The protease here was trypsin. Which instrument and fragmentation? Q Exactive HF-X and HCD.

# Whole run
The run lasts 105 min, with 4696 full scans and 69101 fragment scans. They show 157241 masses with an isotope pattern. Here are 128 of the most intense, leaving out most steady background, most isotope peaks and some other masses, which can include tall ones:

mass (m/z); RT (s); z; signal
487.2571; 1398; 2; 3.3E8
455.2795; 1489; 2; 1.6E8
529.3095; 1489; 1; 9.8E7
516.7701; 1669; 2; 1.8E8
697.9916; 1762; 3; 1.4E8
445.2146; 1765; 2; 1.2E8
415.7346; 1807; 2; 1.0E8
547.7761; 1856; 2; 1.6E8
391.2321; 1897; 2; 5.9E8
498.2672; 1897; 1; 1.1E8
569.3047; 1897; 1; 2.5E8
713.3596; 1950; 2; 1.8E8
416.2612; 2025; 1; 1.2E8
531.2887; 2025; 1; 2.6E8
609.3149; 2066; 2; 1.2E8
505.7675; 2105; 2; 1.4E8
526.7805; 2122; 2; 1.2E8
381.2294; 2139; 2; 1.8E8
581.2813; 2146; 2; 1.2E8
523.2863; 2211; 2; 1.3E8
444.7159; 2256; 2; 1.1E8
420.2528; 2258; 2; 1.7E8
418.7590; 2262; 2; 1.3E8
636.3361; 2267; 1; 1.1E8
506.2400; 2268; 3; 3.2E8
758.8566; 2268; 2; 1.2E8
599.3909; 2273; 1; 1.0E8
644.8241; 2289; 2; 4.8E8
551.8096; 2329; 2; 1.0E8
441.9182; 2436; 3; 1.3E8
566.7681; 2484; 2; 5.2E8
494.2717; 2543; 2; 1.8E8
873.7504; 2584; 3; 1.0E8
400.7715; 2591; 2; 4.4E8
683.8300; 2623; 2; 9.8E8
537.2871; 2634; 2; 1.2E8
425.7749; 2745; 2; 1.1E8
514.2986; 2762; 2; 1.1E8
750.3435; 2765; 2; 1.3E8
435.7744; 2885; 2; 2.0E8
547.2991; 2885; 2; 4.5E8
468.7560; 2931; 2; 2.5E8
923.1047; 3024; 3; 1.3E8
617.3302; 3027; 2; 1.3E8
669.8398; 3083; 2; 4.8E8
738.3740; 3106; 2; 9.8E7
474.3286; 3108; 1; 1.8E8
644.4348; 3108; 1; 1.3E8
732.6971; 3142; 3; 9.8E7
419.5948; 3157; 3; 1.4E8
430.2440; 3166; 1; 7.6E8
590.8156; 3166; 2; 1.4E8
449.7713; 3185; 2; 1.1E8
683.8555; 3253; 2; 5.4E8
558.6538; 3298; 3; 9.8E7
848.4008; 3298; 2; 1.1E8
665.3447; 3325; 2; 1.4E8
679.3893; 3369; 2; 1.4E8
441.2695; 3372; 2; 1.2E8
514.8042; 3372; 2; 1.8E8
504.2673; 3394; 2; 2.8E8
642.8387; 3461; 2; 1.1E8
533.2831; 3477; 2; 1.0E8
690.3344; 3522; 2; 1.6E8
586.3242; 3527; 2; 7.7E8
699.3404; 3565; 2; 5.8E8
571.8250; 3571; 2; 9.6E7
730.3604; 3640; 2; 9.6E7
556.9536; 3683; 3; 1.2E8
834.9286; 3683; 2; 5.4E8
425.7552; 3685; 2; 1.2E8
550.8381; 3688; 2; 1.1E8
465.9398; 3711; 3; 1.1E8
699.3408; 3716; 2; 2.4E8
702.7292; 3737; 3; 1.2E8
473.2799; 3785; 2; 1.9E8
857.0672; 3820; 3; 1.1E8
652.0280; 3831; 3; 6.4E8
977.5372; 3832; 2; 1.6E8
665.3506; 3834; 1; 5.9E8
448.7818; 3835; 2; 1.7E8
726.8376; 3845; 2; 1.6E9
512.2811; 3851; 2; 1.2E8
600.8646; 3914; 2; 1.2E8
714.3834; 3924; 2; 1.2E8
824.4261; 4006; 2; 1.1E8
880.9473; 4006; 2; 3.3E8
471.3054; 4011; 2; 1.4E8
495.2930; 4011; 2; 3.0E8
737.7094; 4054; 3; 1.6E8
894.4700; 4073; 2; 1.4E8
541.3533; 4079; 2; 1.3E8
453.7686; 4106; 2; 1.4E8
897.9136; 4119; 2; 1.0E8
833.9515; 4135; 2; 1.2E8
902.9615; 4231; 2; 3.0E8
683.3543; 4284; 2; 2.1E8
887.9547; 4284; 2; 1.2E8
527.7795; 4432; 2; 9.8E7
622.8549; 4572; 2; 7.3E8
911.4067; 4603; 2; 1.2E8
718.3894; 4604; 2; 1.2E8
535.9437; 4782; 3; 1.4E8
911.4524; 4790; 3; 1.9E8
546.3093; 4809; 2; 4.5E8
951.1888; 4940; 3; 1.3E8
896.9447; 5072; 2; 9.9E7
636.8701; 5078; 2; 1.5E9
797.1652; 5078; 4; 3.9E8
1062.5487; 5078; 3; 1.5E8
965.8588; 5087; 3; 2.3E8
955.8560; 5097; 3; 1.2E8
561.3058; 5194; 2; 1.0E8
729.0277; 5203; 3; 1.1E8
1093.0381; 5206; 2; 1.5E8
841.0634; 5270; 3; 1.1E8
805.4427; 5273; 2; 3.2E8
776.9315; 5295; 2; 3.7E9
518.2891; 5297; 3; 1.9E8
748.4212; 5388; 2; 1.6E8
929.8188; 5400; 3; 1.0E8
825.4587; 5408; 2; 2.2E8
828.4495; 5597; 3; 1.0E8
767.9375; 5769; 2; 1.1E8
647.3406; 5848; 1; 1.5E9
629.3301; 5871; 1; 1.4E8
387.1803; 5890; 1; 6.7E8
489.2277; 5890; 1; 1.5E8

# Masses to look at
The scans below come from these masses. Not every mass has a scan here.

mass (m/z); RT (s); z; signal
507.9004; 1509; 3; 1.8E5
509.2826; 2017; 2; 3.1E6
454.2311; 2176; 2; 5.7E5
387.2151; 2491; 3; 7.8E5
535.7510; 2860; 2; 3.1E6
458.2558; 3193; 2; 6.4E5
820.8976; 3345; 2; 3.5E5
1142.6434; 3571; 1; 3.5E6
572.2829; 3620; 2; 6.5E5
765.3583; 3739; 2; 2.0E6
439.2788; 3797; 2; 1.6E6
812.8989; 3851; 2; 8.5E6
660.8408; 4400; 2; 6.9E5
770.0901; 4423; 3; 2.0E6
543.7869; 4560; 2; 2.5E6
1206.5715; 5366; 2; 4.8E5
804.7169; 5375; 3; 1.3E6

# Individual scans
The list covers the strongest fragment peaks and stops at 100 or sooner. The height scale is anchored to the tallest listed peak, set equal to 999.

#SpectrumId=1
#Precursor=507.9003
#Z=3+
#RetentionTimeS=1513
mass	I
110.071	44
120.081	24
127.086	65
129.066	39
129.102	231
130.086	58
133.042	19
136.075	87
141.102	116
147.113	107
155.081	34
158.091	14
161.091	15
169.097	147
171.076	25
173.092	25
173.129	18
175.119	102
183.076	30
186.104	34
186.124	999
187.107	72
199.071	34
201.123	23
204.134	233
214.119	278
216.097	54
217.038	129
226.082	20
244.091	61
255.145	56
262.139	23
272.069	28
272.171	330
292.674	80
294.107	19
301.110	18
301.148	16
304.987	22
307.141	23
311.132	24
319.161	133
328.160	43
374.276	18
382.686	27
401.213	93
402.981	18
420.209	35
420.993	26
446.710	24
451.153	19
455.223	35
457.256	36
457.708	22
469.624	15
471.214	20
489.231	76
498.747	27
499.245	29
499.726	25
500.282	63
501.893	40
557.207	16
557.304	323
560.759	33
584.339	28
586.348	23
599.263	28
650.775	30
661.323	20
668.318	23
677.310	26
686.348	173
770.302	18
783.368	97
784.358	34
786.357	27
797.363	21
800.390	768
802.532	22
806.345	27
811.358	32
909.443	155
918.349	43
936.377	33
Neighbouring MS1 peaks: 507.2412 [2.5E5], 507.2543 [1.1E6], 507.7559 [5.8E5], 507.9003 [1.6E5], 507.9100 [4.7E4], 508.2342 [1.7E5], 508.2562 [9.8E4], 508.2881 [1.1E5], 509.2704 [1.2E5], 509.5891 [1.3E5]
Likeliest peptide: unknown

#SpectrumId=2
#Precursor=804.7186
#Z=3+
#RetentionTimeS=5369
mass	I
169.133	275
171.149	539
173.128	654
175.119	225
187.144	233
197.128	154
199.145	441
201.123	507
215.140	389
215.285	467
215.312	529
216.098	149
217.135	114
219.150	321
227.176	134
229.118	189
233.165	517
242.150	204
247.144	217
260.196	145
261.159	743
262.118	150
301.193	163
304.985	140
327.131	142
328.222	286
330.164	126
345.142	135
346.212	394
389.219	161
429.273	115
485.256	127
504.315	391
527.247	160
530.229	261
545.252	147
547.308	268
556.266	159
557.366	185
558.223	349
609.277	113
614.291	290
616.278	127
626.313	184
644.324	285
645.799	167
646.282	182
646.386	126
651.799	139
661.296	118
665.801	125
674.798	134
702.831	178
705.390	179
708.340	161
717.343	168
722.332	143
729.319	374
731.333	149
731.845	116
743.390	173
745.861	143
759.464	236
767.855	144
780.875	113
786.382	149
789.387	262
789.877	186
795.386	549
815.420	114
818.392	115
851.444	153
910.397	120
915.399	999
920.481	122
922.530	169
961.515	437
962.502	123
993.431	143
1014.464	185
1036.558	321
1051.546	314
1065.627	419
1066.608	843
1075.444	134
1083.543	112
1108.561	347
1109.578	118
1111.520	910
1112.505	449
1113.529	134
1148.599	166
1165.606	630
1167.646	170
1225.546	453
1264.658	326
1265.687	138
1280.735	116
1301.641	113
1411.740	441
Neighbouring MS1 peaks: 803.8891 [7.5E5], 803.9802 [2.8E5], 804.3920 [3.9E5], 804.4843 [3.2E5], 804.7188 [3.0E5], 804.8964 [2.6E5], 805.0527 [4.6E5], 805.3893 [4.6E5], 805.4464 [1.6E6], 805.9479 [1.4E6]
Likeliest peptide: TVESQVVEDTVNPVWDEFYR [0.99]
Peak assignments: y1 (175.119) | y3 (485.256) | y4 (614.291) | y5 (729.319) | y6 (915.399) | y7 (1014.464) | y8 (1111.520) | y8^2+ (556.266) | y9 (1225.546) | b2 (201.123) | b3 (330.164) | b5 (545.252) | b6 (644.324) | b7 (743.390) | b5-18 (527.247) | b6-18 (626.313) | a2 (173.128) | internal ESQ-18 (327.131) | internal ESQ (345.142)

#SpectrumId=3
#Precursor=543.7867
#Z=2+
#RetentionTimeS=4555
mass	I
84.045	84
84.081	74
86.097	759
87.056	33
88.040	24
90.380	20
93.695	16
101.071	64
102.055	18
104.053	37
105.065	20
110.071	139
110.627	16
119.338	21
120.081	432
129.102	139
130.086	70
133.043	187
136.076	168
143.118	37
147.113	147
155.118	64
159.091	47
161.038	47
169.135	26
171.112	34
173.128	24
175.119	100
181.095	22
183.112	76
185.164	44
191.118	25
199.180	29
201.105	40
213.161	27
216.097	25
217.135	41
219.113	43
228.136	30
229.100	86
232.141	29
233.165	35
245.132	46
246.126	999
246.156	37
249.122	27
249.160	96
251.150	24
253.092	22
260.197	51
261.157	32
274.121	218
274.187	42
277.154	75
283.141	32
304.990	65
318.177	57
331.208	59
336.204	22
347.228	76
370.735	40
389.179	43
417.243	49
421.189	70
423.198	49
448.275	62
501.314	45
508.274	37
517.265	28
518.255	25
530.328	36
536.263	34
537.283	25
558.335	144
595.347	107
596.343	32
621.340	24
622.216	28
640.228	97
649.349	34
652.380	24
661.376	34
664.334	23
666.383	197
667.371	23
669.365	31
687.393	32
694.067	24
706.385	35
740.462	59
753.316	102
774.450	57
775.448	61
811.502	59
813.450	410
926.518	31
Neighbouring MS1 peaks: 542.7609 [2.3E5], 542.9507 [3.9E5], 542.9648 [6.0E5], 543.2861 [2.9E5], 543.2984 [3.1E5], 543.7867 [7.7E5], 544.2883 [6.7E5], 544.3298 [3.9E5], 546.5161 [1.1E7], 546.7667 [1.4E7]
Likeliest peptide: C(cam)LFAFTSIK [0.99]
Peak assignments: y1 (147.113) | y2 (260.197) | y3 (347.228) | y4 (448.275) | y5 (595.347) | y6 (666.383) | y7 (813.450) | b2 (274.121) | b3 (421.189) | y1-18 (129.102) | y1-17 (130.086) | y6-17 (649.349) | a1 (133.043) | a2 (246.126) | internal FA-28 (191.118) | internal FA (219.113) | internal LF-28 (233.165) | internal FT (249.122) | internal LF (261.157) | imm. K-17 (84.081) | imm. L/I (86.097) | imm. F (120.081)
Probable co-eluting peptide: DGIHLIGFSQGGLVGR [z=3] - y1 (175.119) | y2 (232.141) | y3 (331.208) | b4 (423.198) | y5 (501.314) | y6 (558.335) | b7 (706.385)

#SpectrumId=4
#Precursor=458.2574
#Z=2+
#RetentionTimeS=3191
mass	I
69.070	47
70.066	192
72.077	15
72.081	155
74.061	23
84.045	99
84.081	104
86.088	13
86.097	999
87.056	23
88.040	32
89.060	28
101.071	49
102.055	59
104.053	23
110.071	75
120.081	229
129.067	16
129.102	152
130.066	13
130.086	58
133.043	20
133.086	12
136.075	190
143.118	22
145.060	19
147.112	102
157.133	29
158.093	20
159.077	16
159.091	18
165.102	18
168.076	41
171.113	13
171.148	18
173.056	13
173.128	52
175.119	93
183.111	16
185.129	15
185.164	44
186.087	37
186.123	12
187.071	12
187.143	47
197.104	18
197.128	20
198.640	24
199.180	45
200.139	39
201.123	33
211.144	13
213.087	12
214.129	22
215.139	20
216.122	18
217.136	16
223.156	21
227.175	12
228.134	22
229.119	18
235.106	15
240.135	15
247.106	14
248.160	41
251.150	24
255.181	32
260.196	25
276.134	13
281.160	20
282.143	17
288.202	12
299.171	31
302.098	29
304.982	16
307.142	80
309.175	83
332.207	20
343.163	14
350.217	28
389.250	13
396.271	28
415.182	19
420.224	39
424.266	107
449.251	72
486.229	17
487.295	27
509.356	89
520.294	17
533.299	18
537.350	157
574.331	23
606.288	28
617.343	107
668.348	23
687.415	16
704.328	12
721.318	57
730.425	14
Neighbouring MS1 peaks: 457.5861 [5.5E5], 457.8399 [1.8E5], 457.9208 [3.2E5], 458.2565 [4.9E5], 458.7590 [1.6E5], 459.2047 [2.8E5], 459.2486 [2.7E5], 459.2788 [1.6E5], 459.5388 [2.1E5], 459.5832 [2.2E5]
Likeliest peptide: QGLPMTIR [0.99]
Peak assignments: y1 (175.119) | y2 (288.202) | y3 (389.250) | y4 (520.294) | y5 (617.343) | y5^2+ (309.175) | y6 (730.425) | b2 (186.087) | b3 (299.171) | b2-18 (168.076) | b3-18 (281.160) | b3-17 (282.143) | a1 (101.071) | a2 (158.093) | precursor-18^2+ (449.251) | imm. P (70.066) | imm. T (74.061) | imm. Q-17 (84.045) | imm. L/I (86.097) | imm. M (104.053)

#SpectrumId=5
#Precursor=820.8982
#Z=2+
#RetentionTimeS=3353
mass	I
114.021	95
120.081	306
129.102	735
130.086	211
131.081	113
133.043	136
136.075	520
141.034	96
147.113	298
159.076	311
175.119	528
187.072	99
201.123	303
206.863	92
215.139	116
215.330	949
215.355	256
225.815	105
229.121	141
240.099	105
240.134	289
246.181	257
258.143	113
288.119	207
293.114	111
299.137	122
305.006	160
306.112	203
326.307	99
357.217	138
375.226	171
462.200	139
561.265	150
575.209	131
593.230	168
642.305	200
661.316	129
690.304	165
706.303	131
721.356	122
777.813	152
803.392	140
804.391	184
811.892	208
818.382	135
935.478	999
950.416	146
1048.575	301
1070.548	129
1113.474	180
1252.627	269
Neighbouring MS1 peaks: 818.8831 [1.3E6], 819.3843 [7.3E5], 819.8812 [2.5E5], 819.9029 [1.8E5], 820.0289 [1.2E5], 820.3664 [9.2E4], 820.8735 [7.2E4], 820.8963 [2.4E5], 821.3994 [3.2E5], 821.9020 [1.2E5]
Likeliest peptide: TGETGM(ox)LPSNYVEKV [0.99]
Peak assignments: y2 (246.181) | y3 (375.226) | y8 (935.478) | y9 (1048.575) | y11 (1252.627) | b2 (159.076) | b3 (288.119) | b6 (593.230) | b7 (706.303) | y3-18 (357.217) | b6-18 (575.209) | a2 (131.081) | precursor-18^2+ (811.892) | internal PSN (299.137) | internal TGM(ox) (306.112) | internal PSNY (462.200) | internal PSNYV (561.265) | imm. Y (136.075)

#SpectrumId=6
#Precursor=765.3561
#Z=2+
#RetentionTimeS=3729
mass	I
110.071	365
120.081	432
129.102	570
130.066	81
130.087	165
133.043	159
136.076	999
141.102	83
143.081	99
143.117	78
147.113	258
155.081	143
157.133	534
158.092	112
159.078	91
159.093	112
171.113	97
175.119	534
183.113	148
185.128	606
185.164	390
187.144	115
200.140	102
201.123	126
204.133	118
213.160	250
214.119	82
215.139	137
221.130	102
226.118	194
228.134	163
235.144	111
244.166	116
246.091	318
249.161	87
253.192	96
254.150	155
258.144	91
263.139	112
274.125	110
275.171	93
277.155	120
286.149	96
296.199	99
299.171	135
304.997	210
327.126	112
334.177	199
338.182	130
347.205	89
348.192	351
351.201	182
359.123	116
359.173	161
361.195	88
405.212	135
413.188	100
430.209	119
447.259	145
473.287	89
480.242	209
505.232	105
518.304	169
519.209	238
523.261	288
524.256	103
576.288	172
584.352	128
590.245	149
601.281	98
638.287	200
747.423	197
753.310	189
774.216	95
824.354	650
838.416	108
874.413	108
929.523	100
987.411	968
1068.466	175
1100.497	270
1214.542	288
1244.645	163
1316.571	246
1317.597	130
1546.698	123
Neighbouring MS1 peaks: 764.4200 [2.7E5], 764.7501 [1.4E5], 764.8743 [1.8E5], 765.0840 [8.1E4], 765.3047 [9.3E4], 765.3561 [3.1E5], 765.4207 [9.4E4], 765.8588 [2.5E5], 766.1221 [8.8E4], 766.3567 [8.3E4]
Likeliest peptide: AIMNLYADDNAYR [0.99]
Peak assignments: y1 (175.119) | y2 (338.182) | y4 (523.261) | y5 (638.287) | y6 (753.310) | y7 (824.354) | y8 (987.411) | y9 (1100.497) | y10 (1214.542) | b2 (185.128) | b4 (430.209) | y1-17 (158.092) | b4-17 (413.188) | b8-18 (874.413) | a2 (157.133) | internal LYA (348.192) | internal IMN (359.173) | imm. Y (136.076)

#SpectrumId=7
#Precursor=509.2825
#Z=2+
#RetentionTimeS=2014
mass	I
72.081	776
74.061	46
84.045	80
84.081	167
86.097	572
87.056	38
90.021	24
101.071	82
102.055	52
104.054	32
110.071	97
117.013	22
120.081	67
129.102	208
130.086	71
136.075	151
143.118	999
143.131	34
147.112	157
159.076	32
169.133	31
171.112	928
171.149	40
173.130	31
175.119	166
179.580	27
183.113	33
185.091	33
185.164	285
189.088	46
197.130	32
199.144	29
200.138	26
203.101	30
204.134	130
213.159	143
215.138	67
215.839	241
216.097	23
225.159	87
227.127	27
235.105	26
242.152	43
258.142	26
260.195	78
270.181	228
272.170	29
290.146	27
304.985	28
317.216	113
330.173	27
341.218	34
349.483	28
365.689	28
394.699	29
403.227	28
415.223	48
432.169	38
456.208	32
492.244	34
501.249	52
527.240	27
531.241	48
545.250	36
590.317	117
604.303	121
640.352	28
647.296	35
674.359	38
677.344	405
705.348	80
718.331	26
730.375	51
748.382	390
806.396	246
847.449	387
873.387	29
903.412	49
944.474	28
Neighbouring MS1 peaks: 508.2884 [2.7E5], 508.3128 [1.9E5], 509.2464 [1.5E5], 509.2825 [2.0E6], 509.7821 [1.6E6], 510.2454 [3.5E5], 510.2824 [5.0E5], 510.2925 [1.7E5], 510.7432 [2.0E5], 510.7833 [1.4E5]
Likeliest peptide: not identified

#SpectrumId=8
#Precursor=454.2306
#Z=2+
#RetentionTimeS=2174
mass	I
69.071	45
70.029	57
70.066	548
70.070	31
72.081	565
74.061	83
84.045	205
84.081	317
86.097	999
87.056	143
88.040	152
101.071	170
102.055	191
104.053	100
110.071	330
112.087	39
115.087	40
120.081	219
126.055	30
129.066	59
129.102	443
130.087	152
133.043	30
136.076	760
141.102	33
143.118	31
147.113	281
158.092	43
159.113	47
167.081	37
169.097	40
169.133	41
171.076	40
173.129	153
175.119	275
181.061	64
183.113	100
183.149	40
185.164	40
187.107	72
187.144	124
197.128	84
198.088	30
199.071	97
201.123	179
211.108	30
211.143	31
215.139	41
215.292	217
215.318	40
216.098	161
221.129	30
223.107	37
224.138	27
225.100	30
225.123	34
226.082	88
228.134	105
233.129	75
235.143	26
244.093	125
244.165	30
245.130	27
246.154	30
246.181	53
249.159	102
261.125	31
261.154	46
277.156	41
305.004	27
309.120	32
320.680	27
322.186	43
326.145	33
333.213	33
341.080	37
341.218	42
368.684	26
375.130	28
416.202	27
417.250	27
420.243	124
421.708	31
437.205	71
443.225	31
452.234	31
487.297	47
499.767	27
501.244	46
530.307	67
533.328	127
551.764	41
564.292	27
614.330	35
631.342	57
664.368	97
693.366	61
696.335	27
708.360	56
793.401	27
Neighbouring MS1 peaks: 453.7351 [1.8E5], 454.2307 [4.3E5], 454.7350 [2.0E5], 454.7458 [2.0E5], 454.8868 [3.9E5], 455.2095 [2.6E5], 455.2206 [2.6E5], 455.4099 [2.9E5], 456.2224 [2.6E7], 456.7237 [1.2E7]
Likeliest peptide: NEMLSSVK [0.99]
Peak assignments: y1 (147.113) | y2 (246.181) | y3 (333.213) | y4 (420.243) | y5 (533.328) | y6 (664.368) | y7 (793.401) | b2 (244.093) | b3 (375.130) | y1-18 (129.102) | y1-17 (130.087) | b2-18 (226.082) | a1 (87.056) | a2 (216.098) | imm. V (72.081) | imm. E-18 (84.045) | imm. K-17 (84.081) | imm. L/I (86.097) | imm. E (102.055) | imm. M (104.053)

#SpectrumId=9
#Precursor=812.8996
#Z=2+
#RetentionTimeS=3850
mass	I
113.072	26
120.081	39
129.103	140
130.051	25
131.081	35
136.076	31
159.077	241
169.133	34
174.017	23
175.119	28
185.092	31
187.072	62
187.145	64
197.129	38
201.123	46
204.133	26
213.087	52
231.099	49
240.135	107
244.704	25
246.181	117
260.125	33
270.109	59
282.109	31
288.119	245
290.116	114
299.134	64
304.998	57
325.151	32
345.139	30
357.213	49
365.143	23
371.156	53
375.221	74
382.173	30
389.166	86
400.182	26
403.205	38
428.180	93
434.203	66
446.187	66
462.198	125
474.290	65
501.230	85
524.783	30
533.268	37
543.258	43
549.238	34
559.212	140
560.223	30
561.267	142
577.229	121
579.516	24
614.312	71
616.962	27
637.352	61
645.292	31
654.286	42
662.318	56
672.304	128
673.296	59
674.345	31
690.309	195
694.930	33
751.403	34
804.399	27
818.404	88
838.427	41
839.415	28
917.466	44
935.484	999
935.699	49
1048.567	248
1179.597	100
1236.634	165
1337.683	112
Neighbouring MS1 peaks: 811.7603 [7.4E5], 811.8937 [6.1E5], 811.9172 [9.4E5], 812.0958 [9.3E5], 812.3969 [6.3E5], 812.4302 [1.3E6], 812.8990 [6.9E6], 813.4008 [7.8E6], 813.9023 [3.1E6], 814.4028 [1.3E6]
Relative to scan 5, the neutral mass is about 16.00 Da lighter. The peaks in common include that scan's b2, b3, y2, y3, y8 and y9. Shifted by that mass: that scan's b6 to 577.229, b7 to 690.309, y11 to 1236.634.
Likeliest peptide: TGETGMLPSNYVEKV [0.99]
Peak assignments: y2 (246.181) | y3 (375.221) | y4 (474.290) | y5 (637.352) | y6 (751.403) | y7 (838.427) | y8 (935.484) | y9 (1048.567) | y9^2+ (524.783) | y10 (1179.597) | y11 (1236.634) | y12 (1337.683) | b2 (159.077) | b3 (288.119) | b4 (389.166) | b5 (446.187) | b6 (577.229) | b7 (690.309) | y3-18 (357.213) | y8-18 (917.466) | b3-18 (270.109) | b4-18 (371.156) | b5-18 (428.180) | b6-18 (559.212) | b7-18 (672.304) | a2 (131.081) | a3 (260.125) | a7 (662.318) | precursor-17^2+ (804.399) | internal PS (185.092) | internal GE (187.072) | internal ET-18 (213.087) | internal ET (231.099) | internal TGM (290.116) | internal PSN (299.134) | internal GETG (345.139) | internal SNY (365.143) | internal PSNY (462.198) | internal PSNYV (561.267) | imm. Y (136.076)

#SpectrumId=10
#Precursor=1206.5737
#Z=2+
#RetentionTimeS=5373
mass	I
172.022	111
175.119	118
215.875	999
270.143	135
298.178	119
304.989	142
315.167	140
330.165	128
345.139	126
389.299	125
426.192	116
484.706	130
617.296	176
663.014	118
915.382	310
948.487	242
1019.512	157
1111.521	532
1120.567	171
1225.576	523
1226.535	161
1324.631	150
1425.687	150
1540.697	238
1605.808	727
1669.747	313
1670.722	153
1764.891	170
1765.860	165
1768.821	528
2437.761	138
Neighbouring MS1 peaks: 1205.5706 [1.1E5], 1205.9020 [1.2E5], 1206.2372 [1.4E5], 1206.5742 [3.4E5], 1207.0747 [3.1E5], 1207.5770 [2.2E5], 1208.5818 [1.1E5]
The same neutral mass as scan 2, at another charge and at about the same time. The peaks in common include scan 2's b3, y1, y6 and y8.
Likeliest peptide: TVESQVVEDTVNPVWDEFYR [0.99]
Peak assignments: y1 (175.119) | y6 (915.382) | y8 (1111.521) | y9 (1225.576) | y10 (1324.631) | y11 (1425.687) | y12 (1540.697) | y13 (1669.747) | y14 (1768.821) | b3 (330.165) | internal SQV (315.167) | internal ESQ (345.139)

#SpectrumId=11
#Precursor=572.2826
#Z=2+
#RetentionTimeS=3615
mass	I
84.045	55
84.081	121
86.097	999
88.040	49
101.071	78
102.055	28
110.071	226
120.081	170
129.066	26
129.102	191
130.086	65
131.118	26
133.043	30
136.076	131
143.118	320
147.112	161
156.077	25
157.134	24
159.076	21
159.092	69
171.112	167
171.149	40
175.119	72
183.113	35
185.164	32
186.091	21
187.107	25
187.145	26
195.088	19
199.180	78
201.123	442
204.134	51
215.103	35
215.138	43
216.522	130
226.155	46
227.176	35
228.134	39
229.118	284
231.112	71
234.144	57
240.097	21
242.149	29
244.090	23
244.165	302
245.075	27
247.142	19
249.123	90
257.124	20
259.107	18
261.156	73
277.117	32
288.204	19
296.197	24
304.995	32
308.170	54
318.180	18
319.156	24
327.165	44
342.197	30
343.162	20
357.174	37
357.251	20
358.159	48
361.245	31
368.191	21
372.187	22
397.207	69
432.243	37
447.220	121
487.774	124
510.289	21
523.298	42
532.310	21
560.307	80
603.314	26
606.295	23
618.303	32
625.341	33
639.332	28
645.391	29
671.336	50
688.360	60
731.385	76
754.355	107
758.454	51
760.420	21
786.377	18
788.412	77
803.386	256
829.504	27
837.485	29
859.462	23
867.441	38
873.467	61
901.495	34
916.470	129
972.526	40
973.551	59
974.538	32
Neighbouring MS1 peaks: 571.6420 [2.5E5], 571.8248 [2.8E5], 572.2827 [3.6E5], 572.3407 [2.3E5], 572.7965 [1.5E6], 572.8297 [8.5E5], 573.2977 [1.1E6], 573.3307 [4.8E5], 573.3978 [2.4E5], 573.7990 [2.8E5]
Likeliest peptide: EFIDEIYSK [0.98]
Peak assignments: y1 (147.112) | y2 (234.144) | y3 (397.207) | y4 (510.289) | y5 (639.332) | y6 (754.355) | y7 (867.441) | b2 (277.117) | y1-18 (129.102) | y1-17 (130.086) | b2-18 (259.107) | b3-18 (372.187) | a1 (102.055) | a2 (249.123) | internal IDE (358.159) | imm. E-18 (84.045) | imm. K-17 (84.081) | imm. L/I (86.097) | imm. D (88.040) | imm. F (120.081) | imm. Y (136.076)
Probable co-eluting peptide: DLIDQLGEGGK [z=2] - y2 (204.134) | b2 (229.118) | y3 (261.156) | y5 (447.220) | y7 (688.360) | y8 (803.386) | y9 (916.470)

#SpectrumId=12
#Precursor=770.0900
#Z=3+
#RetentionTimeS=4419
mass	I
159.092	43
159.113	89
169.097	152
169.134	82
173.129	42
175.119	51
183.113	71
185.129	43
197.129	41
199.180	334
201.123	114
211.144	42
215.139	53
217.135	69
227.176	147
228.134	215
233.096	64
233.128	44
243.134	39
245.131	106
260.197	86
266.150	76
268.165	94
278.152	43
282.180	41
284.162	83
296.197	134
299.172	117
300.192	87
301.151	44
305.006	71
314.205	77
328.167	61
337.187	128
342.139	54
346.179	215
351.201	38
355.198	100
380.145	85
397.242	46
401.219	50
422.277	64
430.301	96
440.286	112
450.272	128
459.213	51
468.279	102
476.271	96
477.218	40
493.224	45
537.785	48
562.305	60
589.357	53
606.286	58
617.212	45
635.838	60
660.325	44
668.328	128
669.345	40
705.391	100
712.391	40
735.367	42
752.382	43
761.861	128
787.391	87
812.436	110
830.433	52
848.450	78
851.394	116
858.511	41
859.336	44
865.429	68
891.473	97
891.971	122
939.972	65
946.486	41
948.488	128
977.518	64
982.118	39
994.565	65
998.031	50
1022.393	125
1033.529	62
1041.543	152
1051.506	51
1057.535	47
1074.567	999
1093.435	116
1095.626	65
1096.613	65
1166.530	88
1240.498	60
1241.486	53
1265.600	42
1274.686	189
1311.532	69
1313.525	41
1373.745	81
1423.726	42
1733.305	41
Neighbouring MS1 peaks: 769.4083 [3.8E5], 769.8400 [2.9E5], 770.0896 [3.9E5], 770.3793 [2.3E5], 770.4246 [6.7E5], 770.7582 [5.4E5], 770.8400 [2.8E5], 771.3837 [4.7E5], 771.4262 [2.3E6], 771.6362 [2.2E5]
Likeliest peptide: ILSVNSASLDNVTHEQAVGILK [0.90]
Peak assignments: y2 (260.197) | y4 (430.301) | y9 (994.565) | y10 (1095.626) | y13 (1423.726) | y13^2+ (712.391) | y15^2+ (812.436) | y17^2+ (891.473) | y18^2+ (948.488) | y19^2+ (998.031) | y20^2+ (1041.543) | b2 (227.176) | b3 (314.205) | b18^2+ (939.972) | b3-18 (296.197) | a2 (199.180) | y17^2+ M+1 (891.971)

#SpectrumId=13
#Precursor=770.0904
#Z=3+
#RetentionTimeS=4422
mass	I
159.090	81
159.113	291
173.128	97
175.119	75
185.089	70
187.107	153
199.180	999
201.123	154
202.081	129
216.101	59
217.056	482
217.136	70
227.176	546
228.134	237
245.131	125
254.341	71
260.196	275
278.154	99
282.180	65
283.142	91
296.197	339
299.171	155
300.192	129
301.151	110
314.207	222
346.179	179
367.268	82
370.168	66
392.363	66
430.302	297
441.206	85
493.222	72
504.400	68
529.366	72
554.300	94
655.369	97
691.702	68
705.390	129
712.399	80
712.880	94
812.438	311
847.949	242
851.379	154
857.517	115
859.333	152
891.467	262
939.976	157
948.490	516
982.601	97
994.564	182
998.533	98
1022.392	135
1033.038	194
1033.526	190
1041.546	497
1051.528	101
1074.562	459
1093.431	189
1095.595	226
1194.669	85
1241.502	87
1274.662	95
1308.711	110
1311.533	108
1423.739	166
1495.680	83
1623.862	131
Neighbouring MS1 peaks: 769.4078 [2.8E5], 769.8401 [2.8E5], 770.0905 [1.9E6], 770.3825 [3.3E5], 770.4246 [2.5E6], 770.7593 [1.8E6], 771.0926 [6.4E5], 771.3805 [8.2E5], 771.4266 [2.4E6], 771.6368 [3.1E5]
The same precursor as scan 12 and at about the same time. Recurring here: scan 12's y2, y4, y9, y13, y15^2+, y17^2+, y18^2+ and y20^2+.
Likeliest peptide: ILSVNSASLDNVTHEQAVGILK [0.99]
Peak assignments: y2 (260.196) | y4 (430.302) | y5 (529.366) | y8 (857.517) | y9 (994.564) | y10 (1095.595) | y11 (1194.669) | y12 (1308.711) | y13 (1423.739) | y15 (1623.862) | y15^2+ (812.438) | y16^2+ (847.949) | y17^2+ (891.467) | y18^2+ (948.490) | y20^2+ (1041.546) | b2 (227.176) | b3 (314.207) | b18^2+ (939.976) | y20-17^2+ (1033.038) | b3-18 (296.197) | a2 (199.180) | internal SV-28 (159.113) | internal LS-28 (173.128) | internal SV (187.107) | internal LS (201.123) | internal NS (202.081) | internal AVG (228.134) | internal LSV-18 (282.180) | internal QAV (299.171) | internal LSV (300.192) | internal SVN (301.151)

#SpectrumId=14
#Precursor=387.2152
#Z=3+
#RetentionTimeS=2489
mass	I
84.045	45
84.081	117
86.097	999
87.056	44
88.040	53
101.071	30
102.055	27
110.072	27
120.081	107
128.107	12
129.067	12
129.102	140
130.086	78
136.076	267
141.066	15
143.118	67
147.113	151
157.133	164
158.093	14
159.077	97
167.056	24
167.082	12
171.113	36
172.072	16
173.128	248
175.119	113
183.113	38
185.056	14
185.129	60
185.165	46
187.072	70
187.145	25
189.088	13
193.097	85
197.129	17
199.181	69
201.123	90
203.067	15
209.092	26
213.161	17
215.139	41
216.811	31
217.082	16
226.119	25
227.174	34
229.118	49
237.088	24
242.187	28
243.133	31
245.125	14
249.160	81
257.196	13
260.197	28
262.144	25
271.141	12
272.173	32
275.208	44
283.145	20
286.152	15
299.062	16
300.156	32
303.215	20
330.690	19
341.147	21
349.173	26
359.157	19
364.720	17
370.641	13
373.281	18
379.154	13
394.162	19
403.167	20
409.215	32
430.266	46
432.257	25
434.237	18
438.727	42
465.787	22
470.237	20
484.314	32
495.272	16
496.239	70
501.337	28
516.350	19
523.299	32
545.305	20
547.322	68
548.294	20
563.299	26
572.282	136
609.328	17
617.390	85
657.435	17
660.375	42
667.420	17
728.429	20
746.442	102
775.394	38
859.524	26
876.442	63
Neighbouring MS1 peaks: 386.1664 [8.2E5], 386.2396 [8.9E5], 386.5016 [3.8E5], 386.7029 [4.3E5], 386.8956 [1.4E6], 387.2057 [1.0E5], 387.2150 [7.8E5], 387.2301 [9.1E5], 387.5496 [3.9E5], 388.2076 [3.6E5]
Likeliest peptide: VAITDLDEKR [0.85]; another sequence or form [0.15]
Peak assignments: y1 (175.119) | y2 (303.215) | y3 (432.257) | y5 (660.375) | y5^2+ (330.690) | y6 (775.394) | y7 (876.442) | y7^2+ (438.727) | y8^2+ (495.272) | b2 (171.113) | y1-17 (158.093) | a2 (143.118) | imm. E-18 (84.045) | imm. K-17 (84.081) | imm. L/I (86.097) | imm. D (88.040) | imm. E (102.055)

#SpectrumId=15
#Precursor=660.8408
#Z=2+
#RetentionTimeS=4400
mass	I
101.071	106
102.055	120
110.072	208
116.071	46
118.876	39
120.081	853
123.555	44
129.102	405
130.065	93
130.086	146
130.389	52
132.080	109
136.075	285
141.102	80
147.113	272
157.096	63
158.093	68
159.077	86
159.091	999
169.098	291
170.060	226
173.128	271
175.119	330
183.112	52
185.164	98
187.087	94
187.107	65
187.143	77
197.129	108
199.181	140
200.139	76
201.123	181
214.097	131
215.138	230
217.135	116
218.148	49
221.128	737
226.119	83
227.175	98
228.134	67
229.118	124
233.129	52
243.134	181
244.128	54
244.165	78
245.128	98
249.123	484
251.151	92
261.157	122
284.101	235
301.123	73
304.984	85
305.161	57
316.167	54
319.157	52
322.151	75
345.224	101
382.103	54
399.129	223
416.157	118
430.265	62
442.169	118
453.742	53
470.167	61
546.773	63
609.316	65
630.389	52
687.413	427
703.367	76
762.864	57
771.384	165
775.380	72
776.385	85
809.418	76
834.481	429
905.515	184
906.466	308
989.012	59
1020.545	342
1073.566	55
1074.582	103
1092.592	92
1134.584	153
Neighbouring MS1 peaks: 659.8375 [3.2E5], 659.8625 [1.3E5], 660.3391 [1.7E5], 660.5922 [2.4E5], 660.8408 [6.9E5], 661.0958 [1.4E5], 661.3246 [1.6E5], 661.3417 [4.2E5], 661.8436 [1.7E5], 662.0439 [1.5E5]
Likeliest peptide: WNDAFGTAIGLR [0.99]
Peak assignments: y1 (175.119) | y3 (345.224) | y6 (630.389) | y7 (687.413) | y8 (834.481) | y9 (905.515) | y10 (1020.545) | y11 (1134.584) | b3 (416.157) | y1-17 (158.093) | b2-17 (284.101) | b3-17 (399.129) | b4-17 (470.167) | imm. F (120.081) | imm. W (159.091)

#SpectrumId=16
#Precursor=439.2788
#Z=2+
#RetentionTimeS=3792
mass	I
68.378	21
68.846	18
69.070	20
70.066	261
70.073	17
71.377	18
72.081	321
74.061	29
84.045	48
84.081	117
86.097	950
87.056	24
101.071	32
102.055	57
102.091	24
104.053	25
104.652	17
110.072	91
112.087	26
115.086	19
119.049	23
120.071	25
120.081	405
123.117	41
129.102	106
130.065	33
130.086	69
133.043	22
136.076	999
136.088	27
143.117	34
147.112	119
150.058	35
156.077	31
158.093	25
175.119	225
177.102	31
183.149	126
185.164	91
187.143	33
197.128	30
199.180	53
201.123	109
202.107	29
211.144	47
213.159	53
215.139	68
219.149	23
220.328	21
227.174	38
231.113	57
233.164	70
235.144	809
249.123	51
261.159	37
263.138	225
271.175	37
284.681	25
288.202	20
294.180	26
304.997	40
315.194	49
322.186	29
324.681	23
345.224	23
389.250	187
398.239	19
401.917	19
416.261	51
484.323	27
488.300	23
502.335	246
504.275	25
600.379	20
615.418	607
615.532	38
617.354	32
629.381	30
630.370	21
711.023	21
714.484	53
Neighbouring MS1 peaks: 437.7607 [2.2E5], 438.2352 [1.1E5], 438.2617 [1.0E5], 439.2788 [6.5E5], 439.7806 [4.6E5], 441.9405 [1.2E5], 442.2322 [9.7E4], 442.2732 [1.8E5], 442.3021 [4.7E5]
Likeliest peptide: YVLLNKK [0.75]; another sequence or form [0.25]
Peak assignments: y1 (147.112) | y3 (389.250) | y4 (502.335) | y5 (615.418) | y6 (714.484) | b2 (263.138) | y1-18 (129.102) | y1-17 (130.086) | y4-18 (484.323) | a2 (235.144) | internal VL-28 (185.164) | internal LL-28 (199.180) | internal VL (213.159) | internal LL (227.174) | imm. V (72.081) | imm. K-17 (84.081) | imm. L/I (86.097) | imm. N (87.056) | imm. Y (136.076)

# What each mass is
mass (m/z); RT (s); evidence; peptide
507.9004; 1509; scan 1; unlabelled
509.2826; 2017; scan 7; unlabelled
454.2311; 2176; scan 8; NEMLSSVK
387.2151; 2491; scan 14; VAITDLDEKR
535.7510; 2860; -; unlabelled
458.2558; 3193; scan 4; QGLPMTIR
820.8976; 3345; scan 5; TGETGM(ox)LPSNYVEKV
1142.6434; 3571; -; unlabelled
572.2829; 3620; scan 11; EFIDEIYSK
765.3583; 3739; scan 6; AIMNLYADDNAYR
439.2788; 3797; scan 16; YVLLNKK (uncertain)
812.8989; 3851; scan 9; TGETGMLPSNYVEKV
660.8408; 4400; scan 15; WNDAFGTAIGLR
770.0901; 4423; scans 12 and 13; ILSVNSASLDNVTHEQAVGILK
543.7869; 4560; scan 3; C(cam)LFAFTSIK
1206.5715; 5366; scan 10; TVESQVVEDTVNPVWDEFYR
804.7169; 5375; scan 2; TVESQVVEDTVNPVWDEFYR